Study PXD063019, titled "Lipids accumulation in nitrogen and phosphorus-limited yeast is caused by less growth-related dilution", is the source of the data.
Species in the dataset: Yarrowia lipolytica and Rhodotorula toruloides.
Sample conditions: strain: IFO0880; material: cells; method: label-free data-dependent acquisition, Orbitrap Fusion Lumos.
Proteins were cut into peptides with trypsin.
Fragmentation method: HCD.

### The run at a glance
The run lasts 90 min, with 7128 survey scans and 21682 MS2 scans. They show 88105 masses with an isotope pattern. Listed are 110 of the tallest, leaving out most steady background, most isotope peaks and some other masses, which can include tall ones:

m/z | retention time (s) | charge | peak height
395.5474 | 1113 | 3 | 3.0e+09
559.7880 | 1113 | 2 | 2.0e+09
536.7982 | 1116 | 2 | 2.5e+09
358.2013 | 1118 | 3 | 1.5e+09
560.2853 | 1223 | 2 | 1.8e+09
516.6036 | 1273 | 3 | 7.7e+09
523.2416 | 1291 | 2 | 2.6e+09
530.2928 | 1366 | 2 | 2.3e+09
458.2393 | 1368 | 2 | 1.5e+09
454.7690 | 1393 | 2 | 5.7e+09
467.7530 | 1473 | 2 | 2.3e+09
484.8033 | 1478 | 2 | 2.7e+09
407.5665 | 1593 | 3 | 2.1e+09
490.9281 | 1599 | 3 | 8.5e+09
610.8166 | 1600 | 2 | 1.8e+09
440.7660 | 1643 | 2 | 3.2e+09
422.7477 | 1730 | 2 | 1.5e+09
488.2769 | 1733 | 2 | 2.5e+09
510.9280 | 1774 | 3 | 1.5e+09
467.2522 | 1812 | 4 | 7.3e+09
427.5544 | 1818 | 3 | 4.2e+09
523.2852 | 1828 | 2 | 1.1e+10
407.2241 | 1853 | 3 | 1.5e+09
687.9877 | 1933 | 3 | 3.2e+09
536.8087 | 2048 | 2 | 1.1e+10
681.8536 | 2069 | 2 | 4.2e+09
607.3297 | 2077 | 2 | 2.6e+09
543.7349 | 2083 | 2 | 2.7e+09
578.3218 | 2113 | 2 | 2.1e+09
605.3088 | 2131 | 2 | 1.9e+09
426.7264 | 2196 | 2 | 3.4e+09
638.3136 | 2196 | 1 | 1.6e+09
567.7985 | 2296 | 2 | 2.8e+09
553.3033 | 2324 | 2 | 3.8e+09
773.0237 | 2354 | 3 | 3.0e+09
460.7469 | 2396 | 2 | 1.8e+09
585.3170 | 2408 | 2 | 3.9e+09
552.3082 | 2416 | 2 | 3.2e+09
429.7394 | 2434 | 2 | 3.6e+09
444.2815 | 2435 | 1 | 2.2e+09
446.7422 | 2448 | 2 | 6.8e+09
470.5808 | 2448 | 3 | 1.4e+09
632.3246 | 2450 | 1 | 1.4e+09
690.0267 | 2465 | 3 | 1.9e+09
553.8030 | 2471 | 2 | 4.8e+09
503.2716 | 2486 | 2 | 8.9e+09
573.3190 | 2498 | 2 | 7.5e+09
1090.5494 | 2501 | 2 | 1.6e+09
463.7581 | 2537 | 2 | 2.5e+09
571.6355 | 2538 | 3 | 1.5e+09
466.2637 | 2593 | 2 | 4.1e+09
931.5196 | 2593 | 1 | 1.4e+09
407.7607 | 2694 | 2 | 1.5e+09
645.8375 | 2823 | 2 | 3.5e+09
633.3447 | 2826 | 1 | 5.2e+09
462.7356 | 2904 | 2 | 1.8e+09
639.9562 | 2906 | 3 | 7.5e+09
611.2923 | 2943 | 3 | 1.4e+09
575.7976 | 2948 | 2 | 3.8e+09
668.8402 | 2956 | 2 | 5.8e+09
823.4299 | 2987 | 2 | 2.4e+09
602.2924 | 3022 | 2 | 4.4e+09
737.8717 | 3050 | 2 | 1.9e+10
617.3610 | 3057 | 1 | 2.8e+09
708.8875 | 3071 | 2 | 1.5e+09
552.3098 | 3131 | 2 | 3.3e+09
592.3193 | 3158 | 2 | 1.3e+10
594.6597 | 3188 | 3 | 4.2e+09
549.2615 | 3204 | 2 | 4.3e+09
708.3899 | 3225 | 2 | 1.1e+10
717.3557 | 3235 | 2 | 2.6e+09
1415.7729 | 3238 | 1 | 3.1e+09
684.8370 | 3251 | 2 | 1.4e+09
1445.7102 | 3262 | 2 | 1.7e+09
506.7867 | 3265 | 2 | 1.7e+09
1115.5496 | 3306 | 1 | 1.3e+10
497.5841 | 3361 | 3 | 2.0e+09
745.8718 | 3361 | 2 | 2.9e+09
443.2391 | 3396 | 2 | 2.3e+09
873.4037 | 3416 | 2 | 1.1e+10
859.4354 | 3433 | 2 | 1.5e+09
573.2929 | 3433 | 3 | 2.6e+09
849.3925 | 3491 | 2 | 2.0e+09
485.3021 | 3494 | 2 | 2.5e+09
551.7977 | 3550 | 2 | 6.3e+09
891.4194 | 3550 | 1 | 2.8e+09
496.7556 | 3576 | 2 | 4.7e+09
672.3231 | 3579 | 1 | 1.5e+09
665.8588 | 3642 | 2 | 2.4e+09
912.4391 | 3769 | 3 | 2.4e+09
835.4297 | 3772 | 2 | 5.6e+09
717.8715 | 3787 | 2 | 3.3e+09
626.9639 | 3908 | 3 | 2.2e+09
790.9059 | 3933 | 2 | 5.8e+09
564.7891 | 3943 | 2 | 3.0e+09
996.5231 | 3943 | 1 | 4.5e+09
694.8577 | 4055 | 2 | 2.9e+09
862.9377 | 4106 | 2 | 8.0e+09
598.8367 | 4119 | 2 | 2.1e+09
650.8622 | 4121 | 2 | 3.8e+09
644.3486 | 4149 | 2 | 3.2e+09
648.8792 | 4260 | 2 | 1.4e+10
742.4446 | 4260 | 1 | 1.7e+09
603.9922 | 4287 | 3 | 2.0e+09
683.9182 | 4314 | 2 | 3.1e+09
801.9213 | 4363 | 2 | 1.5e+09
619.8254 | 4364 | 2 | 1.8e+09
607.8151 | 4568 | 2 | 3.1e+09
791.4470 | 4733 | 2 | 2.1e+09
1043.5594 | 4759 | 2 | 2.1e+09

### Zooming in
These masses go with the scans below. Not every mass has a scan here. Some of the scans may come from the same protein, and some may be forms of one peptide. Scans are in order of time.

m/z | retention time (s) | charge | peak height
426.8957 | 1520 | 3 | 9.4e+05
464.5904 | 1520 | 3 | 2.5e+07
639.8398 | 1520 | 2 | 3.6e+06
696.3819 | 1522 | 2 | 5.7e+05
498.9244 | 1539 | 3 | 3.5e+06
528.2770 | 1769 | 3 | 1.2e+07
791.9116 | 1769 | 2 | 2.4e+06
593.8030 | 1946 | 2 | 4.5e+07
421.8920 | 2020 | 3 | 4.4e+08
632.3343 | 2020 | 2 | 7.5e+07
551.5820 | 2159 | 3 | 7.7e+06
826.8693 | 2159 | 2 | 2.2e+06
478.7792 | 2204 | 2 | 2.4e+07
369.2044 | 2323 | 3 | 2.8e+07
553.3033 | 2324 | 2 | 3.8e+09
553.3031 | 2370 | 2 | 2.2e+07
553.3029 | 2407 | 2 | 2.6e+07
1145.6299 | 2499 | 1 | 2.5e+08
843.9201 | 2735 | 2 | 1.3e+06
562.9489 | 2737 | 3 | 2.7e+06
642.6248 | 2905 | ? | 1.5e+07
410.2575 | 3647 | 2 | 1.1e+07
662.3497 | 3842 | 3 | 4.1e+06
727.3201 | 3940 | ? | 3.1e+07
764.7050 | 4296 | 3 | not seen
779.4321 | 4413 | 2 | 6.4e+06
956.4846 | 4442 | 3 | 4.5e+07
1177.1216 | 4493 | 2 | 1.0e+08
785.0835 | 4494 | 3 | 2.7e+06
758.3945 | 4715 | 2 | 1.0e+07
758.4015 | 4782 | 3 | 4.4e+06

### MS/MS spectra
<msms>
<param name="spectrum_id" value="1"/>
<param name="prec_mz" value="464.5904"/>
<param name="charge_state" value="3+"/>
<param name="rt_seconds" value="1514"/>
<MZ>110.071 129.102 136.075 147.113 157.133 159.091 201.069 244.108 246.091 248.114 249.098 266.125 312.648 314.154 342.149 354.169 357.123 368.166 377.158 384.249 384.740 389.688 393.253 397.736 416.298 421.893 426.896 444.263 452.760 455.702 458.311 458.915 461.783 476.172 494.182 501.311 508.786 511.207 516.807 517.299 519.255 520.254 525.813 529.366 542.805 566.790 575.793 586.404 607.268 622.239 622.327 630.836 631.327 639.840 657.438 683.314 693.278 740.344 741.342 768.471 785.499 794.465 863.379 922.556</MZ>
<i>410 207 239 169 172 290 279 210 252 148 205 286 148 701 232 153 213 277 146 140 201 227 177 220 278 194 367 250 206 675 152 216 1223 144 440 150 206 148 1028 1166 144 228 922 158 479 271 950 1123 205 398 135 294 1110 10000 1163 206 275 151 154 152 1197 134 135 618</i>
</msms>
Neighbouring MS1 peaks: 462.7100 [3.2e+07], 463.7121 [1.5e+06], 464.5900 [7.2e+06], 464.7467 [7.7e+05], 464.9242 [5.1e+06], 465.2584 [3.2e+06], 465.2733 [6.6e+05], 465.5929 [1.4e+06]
Best match: IC[Nethylmaleimide]QHQAGLIRK
Posterior probability: 0.99
Fragment annotation: [(147.113, "y1+"), (416.298, "y3+"), (586.404, "y5+"), (657.438, "y6+"), (785.499, "y7+"), (393.253, "y7++"), (922.556, "y8+"), (461.783, "y8++"), (525.813, "y9++"), (639.840, "y10++"), (426.896, "y10+++"), (342.149, "b2+"), (607.268, "b4+"), (368.166, "b5++"), (863.379, "b7+"), (129.102, "y1-H2O+"), (768.471, "y7-NH3+"), (384.740, "y7-NH3++"), (517.299, "y9-NH3++"), (631.327, "y10-NH3++"), (314.154, "a2+"), (458.915, "parent-NH3+++"), (266.125, "int. QH"), (357.123, "int. C[Nethylmaleimide]Q"), (494.182, "int. C[Nethylmaleimide]QH"), (622.239, "int. C[Nethylmaleimide]QHQ"), (110.071, "imm(H)")]

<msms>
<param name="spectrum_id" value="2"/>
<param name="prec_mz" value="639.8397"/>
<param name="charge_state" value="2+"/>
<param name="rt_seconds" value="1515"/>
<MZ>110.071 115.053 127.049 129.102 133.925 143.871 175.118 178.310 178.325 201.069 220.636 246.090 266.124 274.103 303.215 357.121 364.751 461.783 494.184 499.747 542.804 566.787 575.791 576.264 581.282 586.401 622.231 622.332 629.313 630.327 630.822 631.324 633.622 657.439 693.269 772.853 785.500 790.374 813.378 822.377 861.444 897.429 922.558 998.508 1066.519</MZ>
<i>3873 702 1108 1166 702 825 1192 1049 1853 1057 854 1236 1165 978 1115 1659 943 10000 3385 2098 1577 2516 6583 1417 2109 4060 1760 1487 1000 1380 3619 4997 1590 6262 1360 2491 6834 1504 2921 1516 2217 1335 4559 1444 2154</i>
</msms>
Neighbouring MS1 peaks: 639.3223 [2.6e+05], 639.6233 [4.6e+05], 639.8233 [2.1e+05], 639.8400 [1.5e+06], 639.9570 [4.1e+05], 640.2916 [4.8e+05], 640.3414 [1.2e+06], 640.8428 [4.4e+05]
Relative to scan 1, this peptide measures about 113.08 Da lighter. The two peak together, so the shorter may have broken off the longer in the ion source. Recurring here: that scan's y5+, y6+, y7+, y8+ and y8++. Shifted by that mass: that scan's b4+ to 494.184 (b3+ here), y3+ to 303.215 (y2+ here).
Best match: C[Nethylmaleimide]QHQAGLIRK
Posterior probability: 0.99
Fragment annotation: [(303.215, "y2+"), (586.401, "y5+"), (657.439, "y6+"), (785.500, "y7+"), (922.558, "y8+"), (461.783, "y8++"), (357.121, "b2+"), (494.184, "b3+"), (622.231, "b4+"), (693.269, "b5+"), (566.787, "b9++"), (129.102, "y1-H2O+"), (201.069, "a1+"), (631.324, "parent-NH3++"), (266.124, "int. QH"), (110.071, "imm(H)")]

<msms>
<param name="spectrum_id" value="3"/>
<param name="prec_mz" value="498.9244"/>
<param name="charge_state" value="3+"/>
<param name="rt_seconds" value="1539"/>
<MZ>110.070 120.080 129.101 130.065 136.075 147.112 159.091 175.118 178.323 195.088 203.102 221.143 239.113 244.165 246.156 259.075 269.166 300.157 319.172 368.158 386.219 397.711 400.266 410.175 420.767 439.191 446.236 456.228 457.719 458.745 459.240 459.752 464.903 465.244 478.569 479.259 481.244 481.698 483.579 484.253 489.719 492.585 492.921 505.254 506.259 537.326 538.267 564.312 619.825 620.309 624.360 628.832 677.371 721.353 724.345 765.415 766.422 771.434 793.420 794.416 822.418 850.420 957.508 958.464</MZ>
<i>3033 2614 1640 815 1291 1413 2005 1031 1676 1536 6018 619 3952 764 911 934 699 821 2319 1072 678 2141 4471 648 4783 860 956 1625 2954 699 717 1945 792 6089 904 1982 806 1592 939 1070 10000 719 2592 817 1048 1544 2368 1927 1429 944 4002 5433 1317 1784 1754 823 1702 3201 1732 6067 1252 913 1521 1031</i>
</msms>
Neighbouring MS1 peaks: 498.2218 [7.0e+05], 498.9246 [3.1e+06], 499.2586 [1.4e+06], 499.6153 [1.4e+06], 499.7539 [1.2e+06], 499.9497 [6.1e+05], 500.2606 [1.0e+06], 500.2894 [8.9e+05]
Best match: THEAVWFSHPRK
Posterior probability: 0.99
Fragment annotation: [(147.112, "y1+"), (400.266, "y3+"), (537.326, "y4+"), (269.166, "y4++"), (624.360, "y5+"), (771.434, "y6+"), (386.219, "y6++"), (957.508, "y7+"), (479.259, "y7++"), (564.312, "y9++"), (628.832, "y10++"), (465.244, "y11+++"), (239.113, "b2+"), (368.158, "b3+"), (439.191, "b4+"), (538.267, "b5+"), (724.345, "b6+"), (129.101, "y1-H2O+"), (619.825, "y10-H2O++"), (492.921, "parent-H2O+++"), (300.157, "int. EAV"), (110.070, "imm(H)"), (120.080, "imm(F)"), (159.091, "imm(W)")]

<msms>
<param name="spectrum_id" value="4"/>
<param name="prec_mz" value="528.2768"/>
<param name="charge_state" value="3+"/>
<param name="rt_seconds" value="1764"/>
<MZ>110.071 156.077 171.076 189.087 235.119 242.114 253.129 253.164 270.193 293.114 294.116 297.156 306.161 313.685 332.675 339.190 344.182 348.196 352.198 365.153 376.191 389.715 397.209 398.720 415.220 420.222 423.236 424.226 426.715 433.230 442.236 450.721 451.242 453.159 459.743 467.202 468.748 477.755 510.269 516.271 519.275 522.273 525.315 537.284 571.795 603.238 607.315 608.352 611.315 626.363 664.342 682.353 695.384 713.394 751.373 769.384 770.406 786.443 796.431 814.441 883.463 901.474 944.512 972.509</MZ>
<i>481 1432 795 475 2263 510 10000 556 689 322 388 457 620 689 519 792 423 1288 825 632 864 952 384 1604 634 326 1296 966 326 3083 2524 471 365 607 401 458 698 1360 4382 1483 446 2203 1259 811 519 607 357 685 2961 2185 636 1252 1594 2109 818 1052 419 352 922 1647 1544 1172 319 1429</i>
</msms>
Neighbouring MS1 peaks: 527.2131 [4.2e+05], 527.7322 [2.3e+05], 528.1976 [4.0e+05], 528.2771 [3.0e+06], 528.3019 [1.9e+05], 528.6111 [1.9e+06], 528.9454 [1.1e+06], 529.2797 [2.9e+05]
Best match: LRPSATSTSATSAVPH
Posterior probability: 0.99
Fragment annotation: [(156.077, "y1+"), (253.129, "y2+"), (352.198, "y3+"), (423.236, "y4+"), (510.269, "y5+"), (611.315, "y6+"), (306.161, "y6++"), (682.353, "y7+"), (769.384, "y8+"), (270.193, "b2+"), (525.315, "b5+"), (626.363, "b6+"), (313.685, "b6++"), (713.394, "b7+"), (814.441, "b8+"), (901.474, "b9+"), (451.242, "b9++"), (972.509, "b10+"), (537.284, "b11++"), (235.119, "y2-H2O+"), (297.156, "y6-H2O++"), (664.342, "y7-H2O+"), (332.675, "y7-H2O++"), (751.373, "y8-H2O+"), (376.191, "y8-H2O++"), (426.715, "y9-H2O++"), (253.164, "b2-NH3+"), (608.352, "b6-H2O+"), (695.384, "b7-H2O+"), (348.196, "b7-H2O++"), (796.431, "b8-H2O+"), (398.720, "b8-H2O++"), (883.463, "b9-H2O+"), (442.236, "b9-H2O++"), (477.755, "b10-H2O++"), (571.795, "b12-H2O++"), (607.315, "b13-H2O++"), (786.443, "a8+"), (944.512, "a10+"), (522.273, "parent-H2O+++"), (171.076, "int. TS-H2O"), (189.087, "int. TS"), (110.071, "imm(H)")]

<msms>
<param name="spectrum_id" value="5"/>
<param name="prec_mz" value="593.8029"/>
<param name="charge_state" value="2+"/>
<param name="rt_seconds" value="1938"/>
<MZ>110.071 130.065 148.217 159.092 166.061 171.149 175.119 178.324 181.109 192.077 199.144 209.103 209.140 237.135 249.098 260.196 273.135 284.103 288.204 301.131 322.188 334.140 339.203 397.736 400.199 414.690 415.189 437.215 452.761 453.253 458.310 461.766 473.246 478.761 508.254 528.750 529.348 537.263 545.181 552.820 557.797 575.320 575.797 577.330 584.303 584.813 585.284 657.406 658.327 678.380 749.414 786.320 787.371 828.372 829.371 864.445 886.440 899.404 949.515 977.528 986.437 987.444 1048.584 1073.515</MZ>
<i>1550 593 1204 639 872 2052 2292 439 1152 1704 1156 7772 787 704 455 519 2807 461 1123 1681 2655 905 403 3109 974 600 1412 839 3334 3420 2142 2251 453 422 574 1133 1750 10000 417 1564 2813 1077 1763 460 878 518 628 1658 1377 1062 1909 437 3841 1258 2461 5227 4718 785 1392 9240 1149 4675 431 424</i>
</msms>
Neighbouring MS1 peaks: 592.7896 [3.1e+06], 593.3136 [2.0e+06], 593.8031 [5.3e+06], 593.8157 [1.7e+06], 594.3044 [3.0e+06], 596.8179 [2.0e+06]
Best match: IC[Trioxidation]QHQAGLIR
Posterior probability: 0.90
Fragment annotation: [(175.119, "y1+"), (288.204, "y2+"), (458.310, "y4+"), (529.348, "y5+"), (657.406, "y6+"), (397.736, "y7++"), (461.766, "y8++"), (1073.515, "y9+"), (537.263, "y9++"), (786.320, "b7+"), (899.404, "b8+"), (453.253, "y8-NH3++"), (528.750, "y9-NH3++"), (545.181, "int. C[Trioxidation]QHQ"), (110.071, "imm(H)")]

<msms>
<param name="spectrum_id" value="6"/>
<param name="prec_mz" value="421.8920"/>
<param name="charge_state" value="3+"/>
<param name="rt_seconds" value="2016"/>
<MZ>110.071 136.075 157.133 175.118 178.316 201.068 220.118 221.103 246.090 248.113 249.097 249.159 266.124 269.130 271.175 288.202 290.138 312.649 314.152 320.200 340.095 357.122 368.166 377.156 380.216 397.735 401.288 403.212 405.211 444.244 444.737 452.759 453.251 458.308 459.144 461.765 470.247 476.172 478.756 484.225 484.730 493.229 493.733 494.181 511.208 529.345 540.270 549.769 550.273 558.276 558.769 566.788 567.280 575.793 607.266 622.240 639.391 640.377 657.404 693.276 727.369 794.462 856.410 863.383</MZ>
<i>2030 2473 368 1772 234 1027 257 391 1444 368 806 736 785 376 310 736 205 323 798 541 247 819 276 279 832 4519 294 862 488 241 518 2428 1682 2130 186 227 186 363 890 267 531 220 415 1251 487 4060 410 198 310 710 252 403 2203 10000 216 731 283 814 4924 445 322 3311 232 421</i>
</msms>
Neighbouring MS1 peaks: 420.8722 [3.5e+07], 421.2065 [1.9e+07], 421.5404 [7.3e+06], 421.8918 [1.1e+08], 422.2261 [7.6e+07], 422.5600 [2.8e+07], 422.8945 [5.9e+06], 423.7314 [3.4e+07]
Relative to scan 5, the neutral mass is about 77.06 Da heavier. Recurring here: that scan's y1+, y2+, y4+, y5+, y6+, y7++ and y8++. Moved by the same mass, divided by the ion's charge: that scan's b7+ to 863.383, y9++ to 575.793.
Best match: IC[Nethylmaleimide]QHQAGLIR
Posterior probability: 0.99
Fragment annotation: [(175.118, "y1+"), (288.202, "y2+"), (401.288, "y3+"), (458.308, "y4+"), (529.345, "y5+"), (657.404, "y6+"), (794.462, "y7+"), (397.735, "y7++"), (461.765, "y8++"), (575.793, "y9++"), (607.266, "b4+"), (368.166, "b5++"), (863.383, "b7+"), (271.175, "y2-NH3+"), (640.377, "y6-NH3+"), (453.251, "y8-NH3++"), (567.280, "y9-NH3++"), (314.152, "a2+"), (266.124, "int. QH"), (357.122, "int. C[Nethylmaleimide]Q"), (494.181, "int. C[Nethylmaleimide]QH"), (622.240, "int. C[Nethylmaleimide]QHQ"), (110.071, "imm(H)")]

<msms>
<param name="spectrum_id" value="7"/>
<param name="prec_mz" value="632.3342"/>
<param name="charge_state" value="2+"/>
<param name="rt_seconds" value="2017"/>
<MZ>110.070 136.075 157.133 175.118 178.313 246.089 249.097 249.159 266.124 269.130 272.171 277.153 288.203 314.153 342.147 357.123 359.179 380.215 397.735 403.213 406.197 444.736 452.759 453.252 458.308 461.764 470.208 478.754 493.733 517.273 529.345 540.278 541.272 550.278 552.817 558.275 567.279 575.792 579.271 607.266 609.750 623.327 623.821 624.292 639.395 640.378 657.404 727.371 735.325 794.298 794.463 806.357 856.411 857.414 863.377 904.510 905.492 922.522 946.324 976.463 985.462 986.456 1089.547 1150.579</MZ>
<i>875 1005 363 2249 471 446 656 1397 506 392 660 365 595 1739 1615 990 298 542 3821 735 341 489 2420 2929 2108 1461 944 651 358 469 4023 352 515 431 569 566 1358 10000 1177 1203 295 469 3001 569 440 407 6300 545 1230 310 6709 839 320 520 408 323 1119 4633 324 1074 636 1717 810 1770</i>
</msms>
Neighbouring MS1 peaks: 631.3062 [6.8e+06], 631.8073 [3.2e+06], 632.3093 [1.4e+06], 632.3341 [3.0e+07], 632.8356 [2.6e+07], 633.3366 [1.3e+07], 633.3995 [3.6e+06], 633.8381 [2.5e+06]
Same neutral mass as scan 6, in a different charge state and at about the same time. The peaks in common include that scan's y2+, y4+, y5+, y6+, y7+, y7++, y8++ and y9++.
Best match: IC[Nethylmaleimide]QHQAGLIR
Posterior probability: 0.99
Fragment annotation: [(175.118, "y1+"), (288.203, "y2+"), (458.308, "y4+"), (529.345, "y5+"), (657.404, "y6+"), (794.463, "y7+"), (397.735, "y7++"), (922.522, "y8+"), (461.764, "y8++"), (1150.579, "y9+"), (575.792, "y9++"), (342.147, "b2+"), (470.208, "b3+"), (607.266, "b4+"), (735.325, "b5+"), (806.357, "b6+"), (863.377, "b7+"), (976.463, "b8+"), (1089.547, "b9+"), (640.378, "y6-NH3+"), (905.492, "y8-NH3+"), (453.252, "y8-NH3++"), (567.279, "y9-NH3++"), (314.153, "a2+"), (579.271, "a4+"), (623.327, "parent-H2O++"), (623.821, "parent-NH3++"), (266.124, "int. QH"), (357.123, "int. C[Nethylmaleimide]Q"), (110.070, "imm(H)")]

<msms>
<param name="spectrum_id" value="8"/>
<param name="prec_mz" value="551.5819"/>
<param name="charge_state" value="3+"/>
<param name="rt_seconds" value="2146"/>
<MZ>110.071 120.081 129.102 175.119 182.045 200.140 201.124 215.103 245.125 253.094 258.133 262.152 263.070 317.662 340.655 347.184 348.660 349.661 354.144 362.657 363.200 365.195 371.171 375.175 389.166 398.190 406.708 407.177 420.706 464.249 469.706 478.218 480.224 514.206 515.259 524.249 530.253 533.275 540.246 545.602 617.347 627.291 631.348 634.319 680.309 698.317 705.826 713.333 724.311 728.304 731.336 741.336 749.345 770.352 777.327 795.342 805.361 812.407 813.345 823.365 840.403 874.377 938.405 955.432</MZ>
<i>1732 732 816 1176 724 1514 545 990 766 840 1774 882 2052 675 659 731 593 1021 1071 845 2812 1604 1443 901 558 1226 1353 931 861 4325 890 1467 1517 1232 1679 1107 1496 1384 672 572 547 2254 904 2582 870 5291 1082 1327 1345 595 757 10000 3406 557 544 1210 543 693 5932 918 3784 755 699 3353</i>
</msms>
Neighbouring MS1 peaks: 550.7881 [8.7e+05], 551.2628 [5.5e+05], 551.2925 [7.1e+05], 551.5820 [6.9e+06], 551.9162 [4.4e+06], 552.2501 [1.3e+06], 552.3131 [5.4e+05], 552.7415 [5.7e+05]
Best match: NLHDFNVDM[Oxidation]STTSR
Posterior probability: 0.99
Fragment annotation: [(175.119, "y1+"), (262.152, "y2+"), (363.200, "y3+"), (464.249, "y4+"), (698.317, "y6+"), (349.661, "y6++"), (813.345, "y7+"), (407.177, "y7++"), (365.195, "b3+"), (480.224, "b4+"), (627.291, "b5+"), (741.336, "b6+"), (371.171, "b6++"), (840.403, "b7+"), (420.706, "b7++"), (955.432, "b8+"), (478.218, "b8++"), (245.125, "y2-NH3+"), (533.275, "y5-H2O+"), (634.319, "y6-CH4SO+"), (680.309, "y6-H2O+"), (317.662, "y6-CH4SO++"), (340.655, "y6-H2O++"), (749.345, "y7-CH4SO+"), (375.175, "y7-CH4SO++"), (347.184, "b3-H2O+"), (724.311, "b6-NH3+"), (362.657, "b6-NH3++"), (938.405, "b8-NH3+"), (469.706, "b8-NH3++"), (200.140, "a2+"), (812.407, "a7+"), (530.253, "parent-CH4SO+++"), (215.103, "int. VD"), (253.094, "int. HD"), (263.070, "int. DM[Oxidation]"), (514.206, "int. HDFN"), (110.071, "imm(H)"), (120.081, "imm(F)")]

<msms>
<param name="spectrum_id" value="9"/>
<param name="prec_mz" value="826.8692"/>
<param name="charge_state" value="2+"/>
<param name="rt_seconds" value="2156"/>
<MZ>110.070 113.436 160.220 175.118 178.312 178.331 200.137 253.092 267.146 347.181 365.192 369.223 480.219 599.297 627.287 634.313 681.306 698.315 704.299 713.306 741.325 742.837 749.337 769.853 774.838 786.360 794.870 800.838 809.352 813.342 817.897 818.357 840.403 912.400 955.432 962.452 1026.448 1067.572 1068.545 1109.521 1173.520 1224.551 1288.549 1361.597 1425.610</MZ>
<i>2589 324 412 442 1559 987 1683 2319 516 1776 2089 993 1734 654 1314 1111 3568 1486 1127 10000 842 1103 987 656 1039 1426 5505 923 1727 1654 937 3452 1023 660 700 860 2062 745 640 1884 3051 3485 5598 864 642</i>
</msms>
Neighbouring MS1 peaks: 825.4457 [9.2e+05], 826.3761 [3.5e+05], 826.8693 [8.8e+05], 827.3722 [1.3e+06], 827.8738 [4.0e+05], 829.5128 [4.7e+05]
Same neutral mass as scan 8, in a different charge state and at about the same time. The peaks in common include that scan's b4+, b5+, b6+, b7+, b8+, y1+, y6+ and y7+.
Best match: NLHDFNVDM[Oxidation]STTSR
Posterior probability: 0.99
Fragment annotation: [(175.118, "y1+"), (698.315, "y6+"), (813.342, "y7+"), (912.400, "y8+"), (1026.448, "y9+"), (1173.520, "y10+"), (1288.549, "y11+"), (1425.610, "y12+"), (713.306, "y12++"), (769.853, "y13++"), (365.192, "b3+"), (480.219, "b4+"), (627.287, "b5+"), (741.325, "b6+"), (840.403, "b7+"), (955.432, "b8+"), (634.313, "y6-CH4SO+"), (749.337, "y7-CH4SO+"), (962.452, "y9-CH4SO+"), (1109.521, "y10-CH4SO+"), (1224.551, "y11-CH4SO+"), (681.306, "y12-CH4SO++"), (704.299, "y12-H2O++"), (347.181, "b3-H2O+"), (200.137, "a2+"), (599.297, "a5+"), (794.870, "parent-CH4SO++"), (818.357, "parent-NH3++"), (253.092, "int. HD"), (110.070, "imm(H)")]

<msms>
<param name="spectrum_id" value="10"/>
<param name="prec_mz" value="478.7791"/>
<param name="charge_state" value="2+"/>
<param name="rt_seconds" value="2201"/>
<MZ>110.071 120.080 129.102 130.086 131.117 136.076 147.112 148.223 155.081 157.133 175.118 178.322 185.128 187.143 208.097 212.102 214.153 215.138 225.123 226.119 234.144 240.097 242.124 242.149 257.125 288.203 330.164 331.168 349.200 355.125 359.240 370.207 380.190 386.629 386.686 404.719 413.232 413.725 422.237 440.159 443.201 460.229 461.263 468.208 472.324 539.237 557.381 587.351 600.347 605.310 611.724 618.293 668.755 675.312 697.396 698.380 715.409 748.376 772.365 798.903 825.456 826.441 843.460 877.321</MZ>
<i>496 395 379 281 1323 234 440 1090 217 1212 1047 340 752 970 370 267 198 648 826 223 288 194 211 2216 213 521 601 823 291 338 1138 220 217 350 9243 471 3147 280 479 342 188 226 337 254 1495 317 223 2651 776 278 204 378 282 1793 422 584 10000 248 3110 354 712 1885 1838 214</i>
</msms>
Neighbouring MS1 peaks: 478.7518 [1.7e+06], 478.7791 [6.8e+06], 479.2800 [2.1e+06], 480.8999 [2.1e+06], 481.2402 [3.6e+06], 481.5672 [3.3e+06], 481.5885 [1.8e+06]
Best match: IQQDLAIR
Posterior probability: 0.99
Fragment annotation: [(175.118, "y1+"), (288.203, "y2+"), (359.240, "y3+"), (472.324, "y4+"), (587.351, "y5+"), (715.409, "y6+"), (843.460, "y7+"), (422.237, "y7++"), (242.149, "b2+"), (370.207, "b3+"), (697.396, "y6-H2O+"), (698.380, "y6-NH3+"), (349.200, "y6-H2O++"), (825.456, "y7-H2O+"), (826.441, "y7-NH3+"), (413.232, "y7-H2O++"), (413.725, "y7-NH3++"), (225.123, "b2-NH3+"), (468.208, "b4-NH3+"), (214.153, "a2+"), (157.133, "int. LA-CO"), (185.128, "int. LA"), (257.125, "int. QQ")]

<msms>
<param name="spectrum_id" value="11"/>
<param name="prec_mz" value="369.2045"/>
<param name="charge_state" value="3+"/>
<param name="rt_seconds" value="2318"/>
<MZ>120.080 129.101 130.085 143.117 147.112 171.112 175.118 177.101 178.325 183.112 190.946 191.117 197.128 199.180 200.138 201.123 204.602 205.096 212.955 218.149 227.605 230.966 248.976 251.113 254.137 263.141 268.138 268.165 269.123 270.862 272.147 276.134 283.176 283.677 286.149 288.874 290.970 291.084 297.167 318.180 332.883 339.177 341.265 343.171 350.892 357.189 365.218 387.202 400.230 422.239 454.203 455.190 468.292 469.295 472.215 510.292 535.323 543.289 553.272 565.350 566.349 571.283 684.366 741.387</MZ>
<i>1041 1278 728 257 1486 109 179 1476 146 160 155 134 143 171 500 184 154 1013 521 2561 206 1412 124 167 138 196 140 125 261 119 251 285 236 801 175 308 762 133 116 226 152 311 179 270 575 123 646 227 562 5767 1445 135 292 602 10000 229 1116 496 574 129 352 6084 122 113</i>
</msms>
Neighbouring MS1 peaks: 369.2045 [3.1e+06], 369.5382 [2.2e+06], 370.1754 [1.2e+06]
Best match: ERADVIGFAK
Posterior probability: 0.99
Fragment annotation: [(147.112, "y1+"), (218.149, "y2+"), (365.218, "y3+"), (183.112, "y3++"), (422.239, "y4+"), (535.323, "y5+"), (268.165, "y5++"), (286.149, "b2+"), (357.189, "b3+"), (472.215, "b4+"), (571.283, "b5+"), (684.366, "b6+"), (741.387, "b7+"), (129.101, "y1-H2O+"), (130.085, "y1-NH3+"), (200.138, "y2-H2O+"), (201.123, "y2-NH3+"), (268.138, "b2-H2O+"), (269.123, "b2-NH3+"), (339.177, "b3-H2O+"), (454.203, "b4-H2O+"), (455.190, "b4-NH3+"), (227.605, "b4-H2O++"), (553.272, "b5-H2O+"), (543.289, "a5+"), (143.117, "int. IG-CO"), (171.112, "int. IG"), (177.101, "int. GF-CO"), (205.096, "int. GF"), (276.134, "int. GFA"), (318.180, "int. IGF"), (343.171, "int. RAD"), (120.080, "imm(F)")]

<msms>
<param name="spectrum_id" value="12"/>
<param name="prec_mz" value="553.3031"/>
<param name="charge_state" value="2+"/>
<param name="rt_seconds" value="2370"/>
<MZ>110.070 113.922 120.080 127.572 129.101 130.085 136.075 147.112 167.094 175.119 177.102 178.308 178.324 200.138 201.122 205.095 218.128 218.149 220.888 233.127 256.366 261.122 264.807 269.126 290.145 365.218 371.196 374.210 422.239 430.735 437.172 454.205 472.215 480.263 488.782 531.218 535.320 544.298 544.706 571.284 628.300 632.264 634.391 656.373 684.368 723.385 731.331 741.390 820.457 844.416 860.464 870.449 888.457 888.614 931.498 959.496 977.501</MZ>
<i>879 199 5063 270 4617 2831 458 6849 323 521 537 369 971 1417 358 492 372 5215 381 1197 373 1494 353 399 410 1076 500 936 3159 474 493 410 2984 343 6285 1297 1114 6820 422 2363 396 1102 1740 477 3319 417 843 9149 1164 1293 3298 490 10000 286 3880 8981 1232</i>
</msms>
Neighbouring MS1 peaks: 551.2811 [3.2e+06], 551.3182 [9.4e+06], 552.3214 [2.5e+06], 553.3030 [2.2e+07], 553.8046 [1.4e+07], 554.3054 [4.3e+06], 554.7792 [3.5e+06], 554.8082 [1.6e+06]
The same neutral mass as scan 11, at another charge. Recurring here: scan 11's b5+, b6+, b7+, y1+, y2+, y3+, y4+ and y5+.
Best match: ERADVIGFAK
Posterior probability: 0.99
Fragment annotation: [(147.112, "y1+"), (218.149, "y2+"), (365.218, "y3+"), (422.239, "y4+"), (535.320, "y5+"), (634.391, "y6+"), (820.457, "y8+"), (488.782, "y9++"), (472.215, "b4+"), (571.284, "b5+"), (684.368, "b6+"), (741.390, "b7+"), (371.196, "b7++"), (888.457, "b8+"), (959.496, "b9+"), (129.101, "y1-H2O+"), (130.085, "y1-NH3+"), (200.138, "y2-H2O+"), (201.122, "y2-NH3+"), (269.126, "b2-NH3+"), (454.205, "b4-H2O+"), (723.385, "b7-H2O+"), (870.449, "b8-H2O+"), (656.373, "a6+"), (860.464, "a8+"), (931.498, "a9+"), (544.298, "parent-H2O++"), (177.102, "int. GF-CO"), (205.095, "int. GF"), (120.080, "imm(F)")]

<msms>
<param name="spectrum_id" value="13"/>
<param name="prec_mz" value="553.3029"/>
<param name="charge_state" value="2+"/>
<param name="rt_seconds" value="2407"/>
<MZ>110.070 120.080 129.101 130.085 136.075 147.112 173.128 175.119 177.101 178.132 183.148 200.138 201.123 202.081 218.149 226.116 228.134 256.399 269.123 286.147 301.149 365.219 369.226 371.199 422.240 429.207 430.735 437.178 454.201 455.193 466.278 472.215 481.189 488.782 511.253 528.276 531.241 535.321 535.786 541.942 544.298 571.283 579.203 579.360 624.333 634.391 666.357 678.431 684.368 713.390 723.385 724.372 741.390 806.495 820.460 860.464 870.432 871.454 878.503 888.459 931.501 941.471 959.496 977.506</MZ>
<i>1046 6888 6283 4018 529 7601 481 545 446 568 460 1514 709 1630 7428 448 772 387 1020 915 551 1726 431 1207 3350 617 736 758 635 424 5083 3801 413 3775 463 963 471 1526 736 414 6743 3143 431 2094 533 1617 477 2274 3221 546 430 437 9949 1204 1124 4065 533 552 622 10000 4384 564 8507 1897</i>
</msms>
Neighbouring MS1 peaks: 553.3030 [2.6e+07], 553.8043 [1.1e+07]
Same precursor as scan 12. The peaks in common include scan 12's y1+, y2+, y3+, y4+, y5+, y6+, y8+ and y9++.
Best match: ERADVIGFAK
Posterior probability: 0.99
Fragment annotation: [(147.112, "y1+"), (218.149, "y2+"), (365.219, "y3+"), (422.240, "y4+"), (535.321, "y5+"), (634.391, "y6+"), (820.460, "y8+"), (488.782, "y9++"), (286.147, "b2+"), (472.215, "b4+"), (571.283, "b5+"), (684.368, "b6+"), (741.390, "b7+"), (371.199, "b7++"), (888.459, "b8+"), (959.496, "b9+"), (129.101, "y1-H2O+"), (130.085, "y1-NH3+"), (200.138, "y2-H2O+"), (201.123, "y2-NH3+"), (269.123, "b2-NH3+"), (454.201, "b4-H2O+"), (455.193, "b4-NH3+"), (666.357, "b6-H2O+"), (723.385, "b7-H2O+"), (713.390, "a7+"), (860.464, "a8+"), (931.501, "a9+"), (544.298, "parent-H2O++"), (120.080, "imm(F)")]

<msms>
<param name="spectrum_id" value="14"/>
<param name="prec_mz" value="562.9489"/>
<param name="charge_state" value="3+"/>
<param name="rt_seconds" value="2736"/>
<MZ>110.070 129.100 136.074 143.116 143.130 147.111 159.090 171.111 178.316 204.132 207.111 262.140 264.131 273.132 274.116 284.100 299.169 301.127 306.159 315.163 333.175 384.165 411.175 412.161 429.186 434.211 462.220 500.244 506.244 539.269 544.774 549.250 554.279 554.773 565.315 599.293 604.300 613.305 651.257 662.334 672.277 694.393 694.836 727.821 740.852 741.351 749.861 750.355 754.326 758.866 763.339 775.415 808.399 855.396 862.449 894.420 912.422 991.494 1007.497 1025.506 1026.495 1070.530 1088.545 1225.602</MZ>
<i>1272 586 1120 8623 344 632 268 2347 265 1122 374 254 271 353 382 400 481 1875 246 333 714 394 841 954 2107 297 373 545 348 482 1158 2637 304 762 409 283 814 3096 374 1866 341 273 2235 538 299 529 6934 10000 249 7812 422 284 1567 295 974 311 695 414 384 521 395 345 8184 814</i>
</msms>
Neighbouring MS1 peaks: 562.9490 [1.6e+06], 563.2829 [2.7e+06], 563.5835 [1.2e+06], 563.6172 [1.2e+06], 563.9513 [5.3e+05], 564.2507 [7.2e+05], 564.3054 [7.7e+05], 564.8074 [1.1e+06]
Best match: AVQYHPESILSEEGK
Posterior probability: 0.99
Fragment annotation: [(147.111, "y1+"), (204.132, "y2+"), (333.175, "y3+"), (462.220, "y4+"), (549.250, "y5+"), (662.334, "y6+"), (775.415, "y7+"), (862.449, "y8+"), (991.494, "y9+"), (1088.545, "y10+"), (544.774, "y10++"), (694.836, "y12++"), (758.866, "y13++"), (506.244, "y13+++"), (808.399, "y14++"), (539.269, "y14+++"), (171.111, "b2+"), (299.169, "b3+"), (599.293, "b5+"), (912.422, "b8+"), (1025.506, "b9+"), (1225.602, "b11+"), (613.305, "b11++"), (129.100, "y1-H2O+"), (315.163, "y3-H2O+"), (1070.530, "y10-H2O+"), (749.861, "y13-H2O++"), (750.355, "y13-NH3++"), (894.420, "b8-H2O+"), (1007.497, "b9-H2O+"), (604.300, "b11-H2O++"), (143.116, "a2+"), (273.132, "int. YH-CO"), (301.127, "int. YH"), (429.186, "int. QYH"), (110.070, "imm(H)"), (136.074, "imm(Y)")]

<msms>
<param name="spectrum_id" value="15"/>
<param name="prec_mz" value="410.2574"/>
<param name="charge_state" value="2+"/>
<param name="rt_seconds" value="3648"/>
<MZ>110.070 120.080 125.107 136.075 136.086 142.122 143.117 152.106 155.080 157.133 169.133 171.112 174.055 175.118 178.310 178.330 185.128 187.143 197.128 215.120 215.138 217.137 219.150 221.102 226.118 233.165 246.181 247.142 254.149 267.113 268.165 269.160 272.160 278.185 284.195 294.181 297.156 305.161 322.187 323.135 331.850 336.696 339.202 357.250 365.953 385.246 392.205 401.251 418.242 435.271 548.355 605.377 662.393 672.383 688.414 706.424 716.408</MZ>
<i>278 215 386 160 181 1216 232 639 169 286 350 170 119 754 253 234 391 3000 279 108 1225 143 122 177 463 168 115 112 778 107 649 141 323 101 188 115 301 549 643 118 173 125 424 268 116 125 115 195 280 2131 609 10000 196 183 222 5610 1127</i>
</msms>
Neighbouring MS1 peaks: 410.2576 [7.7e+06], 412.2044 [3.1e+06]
Best match: LTGILFR
Posterior probability: 0.99
Fragment annotation: [(175.118, "y1+"), (322.187, "y2+"), (435.271, "y3+"), (548.355, "y4+"), (605.377, "y5+"), (706.424, "y6+"), (215.138, "b2+"), (272.160, "b3+"), (385.246, "b4+"), (305.161, "y2-NH3+"), (418.242, "y3-NH3+"), (688.414, "y6-H2O+"), (197.128, "b2-H2O+"), (254.149, "b3-H2O+"), (187.143, "a2+"), (357.250, "a4+"), (401.251, "parent-H2O++"), (143.117, "int. GI-CO"), (171.112, "int. GI"), (284.195, "int. GIL"), (120.080, "imm(F)")]

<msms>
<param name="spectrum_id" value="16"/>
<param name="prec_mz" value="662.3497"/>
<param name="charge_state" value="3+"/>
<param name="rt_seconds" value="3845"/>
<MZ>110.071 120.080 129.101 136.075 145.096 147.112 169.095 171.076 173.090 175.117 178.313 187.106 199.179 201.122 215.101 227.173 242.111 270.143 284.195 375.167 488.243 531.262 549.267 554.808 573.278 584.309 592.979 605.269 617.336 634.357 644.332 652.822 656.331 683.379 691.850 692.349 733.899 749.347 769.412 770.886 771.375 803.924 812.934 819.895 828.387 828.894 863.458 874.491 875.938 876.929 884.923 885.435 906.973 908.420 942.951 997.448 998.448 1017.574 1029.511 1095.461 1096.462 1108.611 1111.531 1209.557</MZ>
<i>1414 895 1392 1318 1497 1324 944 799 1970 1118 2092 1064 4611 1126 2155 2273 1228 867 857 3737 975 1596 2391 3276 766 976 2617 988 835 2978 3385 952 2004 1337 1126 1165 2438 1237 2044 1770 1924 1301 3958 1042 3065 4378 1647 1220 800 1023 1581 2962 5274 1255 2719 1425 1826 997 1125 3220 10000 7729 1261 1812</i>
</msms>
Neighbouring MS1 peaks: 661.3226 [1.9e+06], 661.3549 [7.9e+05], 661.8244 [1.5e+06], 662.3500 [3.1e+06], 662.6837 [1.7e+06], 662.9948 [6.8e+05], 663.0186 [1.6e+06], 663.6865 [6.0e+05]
Best match: ATSTSATSAVPHMALLAEVK
Posterior probability: 0.90
Fragment annotation: [(147.112, "y1+"), (1108.611, "y10+"), (554.808, "y10++"), (683.379, "y13++"), (733.899, "y14++"), (769.412, "y15++"), (812.934, "y16++"), (863.458, "y17++"), (906.973, "y18++"), (173.090, "b2+"), (1111.531, "b12+"), (129.101, "y1-H2O+"), (803.924, "y16-H2O++"), (242.111, "b3-H2O+"), (145.096, "a2+"), (110.071, "imm(H)")]

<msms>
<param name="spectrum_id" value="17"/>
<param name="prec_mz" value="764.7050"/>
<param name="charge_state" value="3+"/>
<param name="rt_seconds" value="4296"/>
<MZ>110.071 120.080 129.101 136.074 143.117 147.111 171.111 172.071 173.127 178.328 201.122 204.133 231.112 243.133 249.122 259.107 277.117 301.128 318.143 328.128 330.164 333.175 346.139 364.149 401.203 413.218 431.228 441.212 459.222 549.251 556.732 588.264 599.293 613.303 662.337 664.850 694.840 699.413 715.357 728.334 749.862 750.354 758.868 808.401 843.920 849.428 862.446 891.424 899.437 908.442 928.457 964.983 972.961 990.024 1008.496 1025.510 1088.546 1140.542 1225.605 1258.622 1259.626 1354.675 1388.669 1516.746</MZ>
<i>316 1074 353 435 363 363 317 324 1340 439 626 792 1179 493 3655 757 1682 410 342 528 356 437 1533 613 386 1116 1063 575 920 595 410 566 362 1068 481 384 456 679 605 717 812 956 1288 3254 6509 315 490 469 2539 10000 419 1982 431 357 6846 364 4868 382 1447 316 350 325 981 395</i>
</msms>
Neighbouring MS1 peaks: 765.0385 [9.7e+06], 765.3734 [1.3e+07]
Relative to scan 14, this peptide measures about 605.27 Da heavier. The peaks in common include scan 14's y3+, y5+, y6+, y8+, y10+, y12++, y13++ and y14++.
Best match: EFSIEAVQYHPESILSEEGK
Posterior probability: 0.99
Fragment annotation: [(147.111, "y1+"), (204.133, "y2+"), (333.175, "y3+"), (549.251, "y5+"), (662.337, "y6+"), (862.446, "y8+"), (1088.546, "y10+"), (1225.605, "y11+"), (613.303, "y11++"), (1388.669, "y12+"), (694.840, "y12++"), (1516.746, "y13+"), (758.868, "y13++"), (808.401, "y14++"), (843.920, "y15++"), (908.442, "y16++"), (964.983, "y17++"), (1008.496, "y18++"), (277.117, "b2+"), (364.149, "b3+"), (129.101, "y1-H2O+"), (749.862, "y13-H2O++"), (899.437, "y16-H2O++"), (259.107, "b2-H2O+"), (346.139, "b3-H2O+"), (459.222, "b4-H2O+"), (588.264, "b5-H2O+"), (750.354, "b13-H2O++"), (249.122, "a2+"), (143.117, "int. AV-CO"), (171.111, "int. AV"), (173.127, "int. SI-CO"), (201.122, "int. SI"), (243.133, "int. IE"), (301.128, "int. YH"), (330.164, "int. SIE"), (401.203, "int. SIEA"), (110.071, "imm(H)"), (120.080, "imm(F)"), (136.074, "imm(Y)")]

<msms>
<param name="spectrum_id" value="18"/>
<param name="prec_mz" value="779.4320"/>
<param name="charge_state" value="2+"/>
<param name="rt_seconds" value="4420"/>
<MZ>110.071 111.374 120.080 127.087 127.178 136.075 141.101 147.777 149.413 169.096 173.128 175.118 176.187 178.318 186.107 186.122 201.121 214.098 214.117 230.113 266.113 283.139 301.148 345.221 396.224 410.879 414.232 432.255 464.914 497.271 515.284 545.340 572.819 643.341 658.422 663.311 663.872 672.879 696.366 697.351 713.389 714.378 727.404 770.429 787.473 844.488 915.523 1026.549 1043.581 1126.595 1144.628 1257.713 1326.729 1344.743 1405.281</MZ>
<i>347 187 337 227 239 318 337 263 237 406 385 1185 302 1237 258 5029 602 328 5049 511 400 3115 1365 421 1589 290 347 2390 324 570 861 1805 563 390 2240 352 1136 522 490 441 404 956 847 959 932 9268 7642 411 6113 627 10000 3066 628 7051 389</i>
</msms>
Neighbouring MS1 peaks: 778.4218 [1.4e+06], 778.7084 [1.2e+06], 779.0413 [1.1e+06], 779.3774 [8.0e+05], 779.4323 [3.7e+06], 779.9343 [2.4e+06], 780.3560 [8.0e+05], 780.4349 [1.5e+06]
Best match: NVSLTQAGEIISAVR
Posterior probability: 0.99
Fragment annotation: [(175.118, "y1+"), (345.221, "y3+"), (432.255, "y4+"), (545.340, "y5+"), (658.422, "y6+"), (787.473, "y7+"), (844.488, "y8+"), (915.523, "y9+"), (1043.581, "y10+"), (1144.628, "y11+"), (572.819, "y11++"), (1257.713, "y12+"), (1344.743, "y13+"), (672.879, "y13++"), (214.117, "b2+"), (301.148, "b3+"), (414.232, "b4+"), (515.284, "b5+"), (643.341, "b6+"), (714.378, "b7+"), (1126.595, "b11+"), (1026.549, "y10-NH3+"), (1326.729, "y13-H2O+"), (663.872, "y13-H2O++"), (283.139, "b3-H2O+"), (396.224, "b4-H2O+"), (497.271, "b5-H2O+"), (696.366, "b7-H2O+"), (697.351, "b7-NH3+"), (186.122, "a2+"), (770.429, "parent-H2O++"), (173.128, "int. SL-CO"), (201.121, "int. SL"), (230.113, "int. TQ")]

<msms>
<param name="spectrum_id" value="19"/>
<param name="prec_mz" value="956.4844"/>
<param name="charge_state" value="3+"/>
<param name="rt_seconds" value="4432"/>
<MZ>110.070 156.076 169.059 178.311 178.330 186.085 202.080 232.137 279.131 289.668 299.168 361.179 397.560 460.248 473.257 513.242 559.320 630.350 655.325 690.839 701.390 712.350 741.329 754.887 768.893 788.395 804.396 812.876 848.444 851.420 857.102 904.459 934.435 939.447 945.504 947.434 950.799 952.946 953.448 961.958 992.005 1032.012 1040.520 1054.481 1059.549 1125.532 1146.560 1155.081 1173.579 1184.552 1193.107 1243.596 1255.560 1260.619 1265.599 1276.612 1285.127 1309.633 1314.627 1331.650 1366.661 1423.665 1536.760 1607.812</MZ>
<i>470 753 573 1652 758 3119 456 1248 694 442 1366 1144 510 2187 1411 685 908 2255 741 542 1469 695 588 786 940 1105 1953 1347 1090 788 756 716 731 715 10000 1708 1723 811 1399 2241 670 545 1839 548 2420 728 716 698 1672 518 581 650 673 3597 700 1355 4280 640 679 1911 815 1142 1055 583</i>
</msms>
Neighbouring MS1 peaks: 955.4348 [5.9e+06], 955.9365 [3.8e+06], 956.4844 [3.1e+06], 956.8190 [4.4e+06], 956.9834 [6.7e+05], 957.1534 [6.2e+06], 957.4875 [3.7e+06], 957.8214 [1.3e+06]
Best match: ANLPSPAHPPPGETGLASNNPFAAVVEGR
Posterior probability: 0.99
Fragment annotation: [(232.137, "y2+"), (361.179, "y3+"), (460.248, "y4+"), (559.320, "y5+"), (630.350, "y6+"), (701.390, "y7+"), (848.444, "y8+"), (945.504, "y9+"), (473.257, "y9++"), (1059.549, "y10+"), (1173.579, "y11+"), (1260.619, "y12+"), (1331.650, "y13+"), (992.005, "y20++"), (1040.520, "y21++"), (1193.107, "y24++"), (1285.127, "y26++"), (186.085, "b2+"), (299.168, "b3+"), (788.395, "b8+"), (1265.599, "b13+"), (1366.661, "b14+"), (1423.665, "b15+"), (712.350, "b15++"), (1536.760, "b16+"), (768.893, "b16++"), (1607.812, "b17+"), (804.396, "b17++"), (961.958, "b20++"), (1243.596, "y12-NH3+"), (1314.627, "y13-NH3+"), (1032.012, "y21-NH3++"), (1276.612, "y26-NH3++"), (169.059, "b2-NH3+"), (952.946, "b20-H2O++"), (953.448, "b20-NH3++"), (1146.560, "b24-NH3++"), (1309.633, "b27-H2O++"), (950.799, "parent-NH3+++"), (202.080, "int. SN"), (110.070, "imm(H)")]

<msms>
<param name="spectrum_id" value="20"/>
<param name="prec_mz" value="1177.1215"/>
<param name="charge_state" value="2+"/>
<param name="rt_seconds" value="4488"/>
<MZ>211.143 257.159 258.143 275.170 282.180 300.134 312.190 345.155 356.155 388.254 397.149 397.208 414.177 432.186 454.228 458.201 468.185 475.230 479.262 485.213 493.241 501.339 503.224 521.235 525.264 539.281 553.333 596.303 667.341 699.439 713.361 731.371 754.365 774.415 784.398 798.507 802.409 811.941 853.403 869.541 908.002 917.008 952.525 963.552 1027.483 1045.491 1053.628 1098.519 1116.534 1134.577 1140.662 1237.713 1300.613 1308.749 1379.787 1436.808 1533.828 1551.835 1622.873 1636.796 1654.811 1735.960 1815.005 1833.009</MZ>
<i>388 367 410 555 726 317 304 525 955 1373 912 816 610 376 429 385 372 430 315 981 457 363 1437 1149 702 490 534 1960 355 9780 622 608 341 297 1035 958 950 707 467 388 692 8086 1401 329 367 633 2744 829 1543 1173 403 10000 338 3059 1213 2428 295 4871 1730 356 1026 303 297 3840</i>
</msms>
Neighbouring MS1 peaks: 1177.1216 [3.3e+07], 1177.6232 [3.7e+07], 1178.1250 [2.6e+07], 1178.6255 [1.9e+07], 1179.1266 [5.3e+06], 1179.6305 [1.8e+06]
Best match: GFSASAPLAN[Deamidated]GAAPSPSAVPTILQK
Posterior probability: 0.99
Fragment annotation: [(275.170, "y2+"), (388.254, "y3+"), (501.339, "y4+"), (699.439, "y6+"), (798.507, "y7+"), (869.541, "y8+"), (1053.628, "y10+"), (1140.662, "y11+"), (1237.713, "y12+"), (1308.749, "y13+"), (1379.787, "y14+"), (1436.808, "y15+"), (1551.835, "y16+"), (1622.873, "y17+"), (811.941, "y17++"), (1735.960, "y18+"), (1833.009, "y19+"), (917.008, "y19++"), (952.525, "y20++"), (521.235, "b6+"), (731.371, "b8+"), (802.409, "b9+"), (1045.491, "b12+"), (1116.534, "b13+"), (1300.613, "b15+"), (1654.811, "b19+"), (257.159, "y2-H2O+"), (258.143, "y2-NH3+"), (1533.828, "y16-H2O+"), (1815.005, "y19-H2O+"), (908.002, "y19-H2O++"), (345.155, "b4-H2O+"), (432.186, "b5-H2O+"), (503.224, "b6-H2O+"), (713.361, "b8-H2O+"), (784.398, "b9-H2O+"), (1027.483, "b12-H2O+"), (1098.519, "b13-H2O+"), (1636.796, "b19-H2O+"), (493.241, "a6+"), (774.415, "a9+"), (211.143, "int. PL"), (282.180, "int. APL"), (312.190, "int. PTI"), (397.208, "int. PLAN[Deamidated]"), (454.228, "int. PLAN[Deamidated]G"), (525.264, "int. PLAN[Deamidated]GA"), (539.281, "int. PSPSAV"), (553.333, "int. PTILQ")]

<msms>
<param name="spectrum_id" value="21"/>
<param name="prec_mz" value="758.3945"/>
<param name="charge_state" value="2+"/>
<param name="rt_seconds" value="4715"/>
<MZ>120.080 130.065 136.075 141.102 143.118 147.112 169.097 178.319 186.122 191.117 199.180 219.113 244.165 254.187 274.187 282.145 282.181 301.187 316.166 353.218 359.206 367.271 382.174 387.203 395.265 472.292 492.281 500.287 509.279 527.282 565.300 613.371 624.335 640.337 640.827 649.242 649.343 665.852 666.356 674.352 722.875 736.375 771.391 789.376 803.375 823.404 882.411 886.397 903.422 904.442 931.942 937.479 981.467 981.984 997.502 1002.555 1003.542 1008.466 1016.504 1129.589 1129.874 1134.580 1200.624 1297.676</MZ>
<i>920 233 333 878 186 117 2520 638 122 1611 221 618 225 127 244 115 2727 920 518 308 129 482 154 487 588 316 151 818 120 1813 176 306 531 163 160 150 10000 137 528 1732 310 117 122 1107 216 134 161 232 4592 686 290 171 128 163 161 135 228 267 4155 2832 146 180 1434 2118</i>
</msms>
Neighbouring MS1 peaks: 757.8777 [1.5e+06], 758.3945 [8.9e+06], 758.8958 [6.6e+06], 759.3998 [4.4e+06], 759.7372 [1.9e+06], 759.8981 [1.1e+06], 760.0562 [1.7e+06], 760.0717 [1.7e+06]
Best match: AFPALINDFPEGPK
Posterior probability: 0.99
Fragment annotation: [(147.112, "y1+"), (244.165, "y2+"), (301.187, "y3+"), (527.282, "y5+"), (674.352, "y6+"), (789.376, "y7+"), (903.422, "y8+"), (1016.504, "y9+"), (1129.589, "y10+"), (565.300, "y10++"), (1200.624, "y11+"), (1297.676, "y12+"), (649.343, "y12++"), (722.875, "y13++"), (219.113, "b2+"), (316.166, "b3+"), (387.203, "b4+"), (500.287, "b5+"), (613.371, "b6+"), (886.397, "y8-NH3+"), (640.337, "y12-H2O++"), (640.827, "y12-NH3++"), (191.117, "a2+"), (359.206, "a4+"), (472.292, "a5+"), (141.102, "int. PA-CO"), (169.097, "int. PA"), (282.181, "int. PAL"), (395.265, "int. PALI"), (624.335, "int. PALIND"), (120.080, "imm(F)")]

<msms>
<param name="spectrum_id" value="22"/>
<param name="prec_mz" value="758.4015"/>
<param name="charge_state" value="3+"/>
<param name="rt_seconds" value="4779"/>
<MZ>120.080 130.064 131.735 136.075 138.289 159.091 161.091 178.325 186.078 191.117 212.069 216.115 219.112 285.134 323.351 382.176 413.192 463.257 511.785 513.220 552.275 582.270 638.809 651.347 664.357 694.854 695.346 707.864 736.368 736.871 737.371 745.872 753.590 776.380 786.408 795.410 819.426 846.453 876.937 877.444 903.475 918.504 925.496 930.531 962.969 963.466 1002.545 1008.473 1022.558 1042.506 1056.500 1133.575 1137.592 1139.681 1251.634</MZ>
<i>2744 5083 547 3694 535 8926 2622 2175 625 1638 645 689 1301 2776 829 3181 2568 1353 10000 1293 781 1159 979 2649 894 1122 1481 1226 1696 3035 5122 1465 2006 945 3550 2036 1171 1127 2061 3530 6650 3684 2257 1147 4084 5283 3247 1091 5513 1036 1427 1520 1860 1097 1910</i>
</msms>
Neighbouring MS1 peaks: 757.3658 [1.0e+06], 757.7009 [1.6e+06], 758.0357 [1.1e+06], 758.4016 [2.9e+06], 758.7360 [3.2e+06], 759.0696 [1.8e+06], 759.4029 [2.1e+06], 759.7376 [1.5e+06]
Best match: SVLHDVPAVFADPPQIIDSPR
Posterior probability: 0.90
Fragment annotation: [(925.496, "y8+"), (463.257, "y8++"), (1022.558, "y9+"), (511.785, "y9++"), (1137.592, "y10+"), (552.275, "b5+"), (651.347, "b6+"), (819.426, "b8+"), (918.504, "b9+"), (1251.634, "b12+"), (120.080, "imm(F)")]

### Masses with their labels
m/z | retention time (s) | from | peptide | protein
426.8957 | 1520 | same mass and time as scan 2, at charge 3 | C[Nethylmaleimide]QHQAGLIRK | FGENESH: predicted gene_6.216 protein (A0A061B553)
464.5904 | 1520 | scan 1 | IC[Nethylmaleimide]QHQAGLIRK | FGENESH: predicted gene_6.216 protein (A0A061B553)
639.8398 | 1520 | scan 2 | C[Nethylmaleimide]QHQAGLIRK | FGENESH: predicted gene_6.216 protein (A0A061B553)
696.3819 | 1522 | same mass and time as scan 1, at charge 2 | IC[Nethylmaleimide]QHQAGLIRK | FGENESH: predicted gene_6.216 protein (A0A061B553)
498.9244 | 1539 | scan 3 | THEAVWFSHPRK | FGENESH: predicted gene_6.216 protein (A0A061B553)
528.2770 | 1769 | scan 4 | LRPSATSTSATSAVPH | Anthranilate synthase component 2 (A0A0K3CH60)
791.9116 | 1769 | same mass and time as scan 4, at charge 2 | LRPSATSTSATSAVPH | Anthranilate synthase component 2 (A0A0K3CH60)
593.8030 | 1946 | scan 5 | IC[Trioxidation]QHQAGLIR | FGENESH: predicted gene_6.216 protein (A0A061B553)
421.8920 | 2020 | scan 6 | IC[Nethylmaleimide]QHQAGLIR | FGENESH: predicted gene_6.216 protein (A0A061B553)
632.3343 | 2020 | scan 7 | IC[Nethylmaleimide]QHQAGLIR | FGENESH: predicted gene_6.216 protein (A0A061B553)
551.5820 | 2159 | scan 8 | NLHDFNVDM[Oxidation]STTSR | Anthranilate synthase component 2 (A0A0K3CH60)
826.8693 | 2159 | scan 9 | NLHDFNVDM[Oxidation]STTSR | Anthranilate synthase component 2 (A0A0K3CH60)
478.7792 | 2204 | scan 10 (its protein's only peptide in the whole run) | IQQDLAIR | BY PROTMAP: gi|472582914|gb|EMS20576.1| protein of ketopantoate reductase family [Rhodosporidium toruloides NP11] gi|647396756|emb|CDR39256.1| RHTO0S04e03290g1_1 [Rhodosporidium toruloides] (A0A0K3CKP1) (rests on one peptide)
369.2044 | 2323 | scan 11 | ERADVIGFAK | FGENESH: predicted gene_6.216 protein (A0A061B553)
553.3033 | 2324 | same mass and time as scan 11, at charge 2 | ERADVIGFAK | FGENESH: predicted gene_6.216 protein (A0A061B553)
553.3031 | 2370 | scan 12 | ERADVIGFAK | FGENESH: predicted gene_6.216 protein (A0A061B553)
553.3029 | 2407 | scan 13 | ERADVIGFAK | FGENESH: predicted gene_6.216 protein (A0A061B553)
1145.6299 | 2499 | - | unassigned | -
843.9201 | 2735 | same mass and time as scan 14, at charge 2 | AVQYHPESILSEEGK | Anthranilate synthase component 2 (A0A0K3CH60)
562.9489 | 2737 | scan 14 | AVQYHPESILSEEGK | Anthranilate synthase component 2 (A0A0K3CH60)
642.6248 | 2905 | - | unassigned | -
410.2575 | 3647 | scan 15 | LTGILFR | BY PROTMAP: gi|342319490|gb|EGU11438.1| Serine/arginine repetitive matrix protein 1 [Rhodotorula glutinis ATCC 204091] (A0A0K3CP24)
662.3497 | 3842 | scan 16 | ATSTSATSAVPHMALLAEVK | Anthranilate synthase component 2 (A0A0K3CH60)
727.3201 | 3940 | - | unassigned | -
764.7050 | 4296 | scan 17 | EFSIEAVQYHPESILSEEGK | Anthranilate synthase component 2 (A0A0K3CH60)
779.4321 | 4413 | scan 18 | NVSLTQAGEIISAVR | Anthranilate synthase component 2 (A0A0K3CH60)
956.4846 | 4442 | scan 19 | ANLPSPAHPPPGETGLASNNPFAAVVEGR | BY PROTMAP: gi|342319490|gb|EGU11438.1| Serine/arginine repetitive matrix protein 1 [Rhodotorula glutinis ATCC 204091] (A0A0K3CP24)
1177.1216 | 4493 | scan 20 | GFSASAPLAN[Deamidated]GAAPSPSAVPTILQK | Anthranilate synthase component 2 (A0A0K3CH60)
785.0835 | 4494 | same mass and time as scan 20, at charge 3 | GFSASAPLAN[Deamidated]GAAPSPSAVPTILQK | Anthranilate synthase component 2 (A0A0K3CH60)
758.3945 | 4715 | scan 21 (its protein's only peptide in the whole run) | AFPALINDFPEGPK | FGENESH: predicted gene_10.144 protein (A0A0K3CQI0) (rests on one peptide)
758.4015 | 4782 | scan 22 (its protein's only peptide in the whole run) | SVLHDVPAVFADPPQIIDSPR | BY PROTMAP: gi|472584028|gb|EMS21644.1| Zn(2)-C6 fungal-type transcription factor [Rhodosporidium toruloides NP11] gi|647400331|emb|CDR45718.1| RHTO0S11e03620g1_1 [Rhodosporidium toruloides] (A0A0K3CBC1) (rests on one peptide)

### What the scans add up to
- Scans 1, 2, 3, 5, 6, 7, 11, 12 and 13: 5 peptides of FGENESH: predicted gene_6.216 protein (FGENESH: predicted gene_6.216, A0A061B553). These scans cover residues 2-13, 23-33 and 45-54 of its 56 residues.
- Scans 4, 8, 9, 14, 16, 17, 18 and 20: 7 peptides of Anthranilate synthase component 2 (FGENESH: predicted gene_9.261, A0A0K3CH60). These scans cover residues 197-216, 242-266, 308-331, 471-484 and 622-636 of its 841 residues.
- Scans 15 and 19: 2 peptides of BY PROTMAP: gi|342319490|gb|EGU11438.1| Serine/arginine repetitive matrix protein 1 [Rhodotorula glutinis ATCC 204091] (FGENESH: predicted gene_13.133, A0A0K3CP24). These scans cover residues 161-167 and 392-420 of its 696 residues.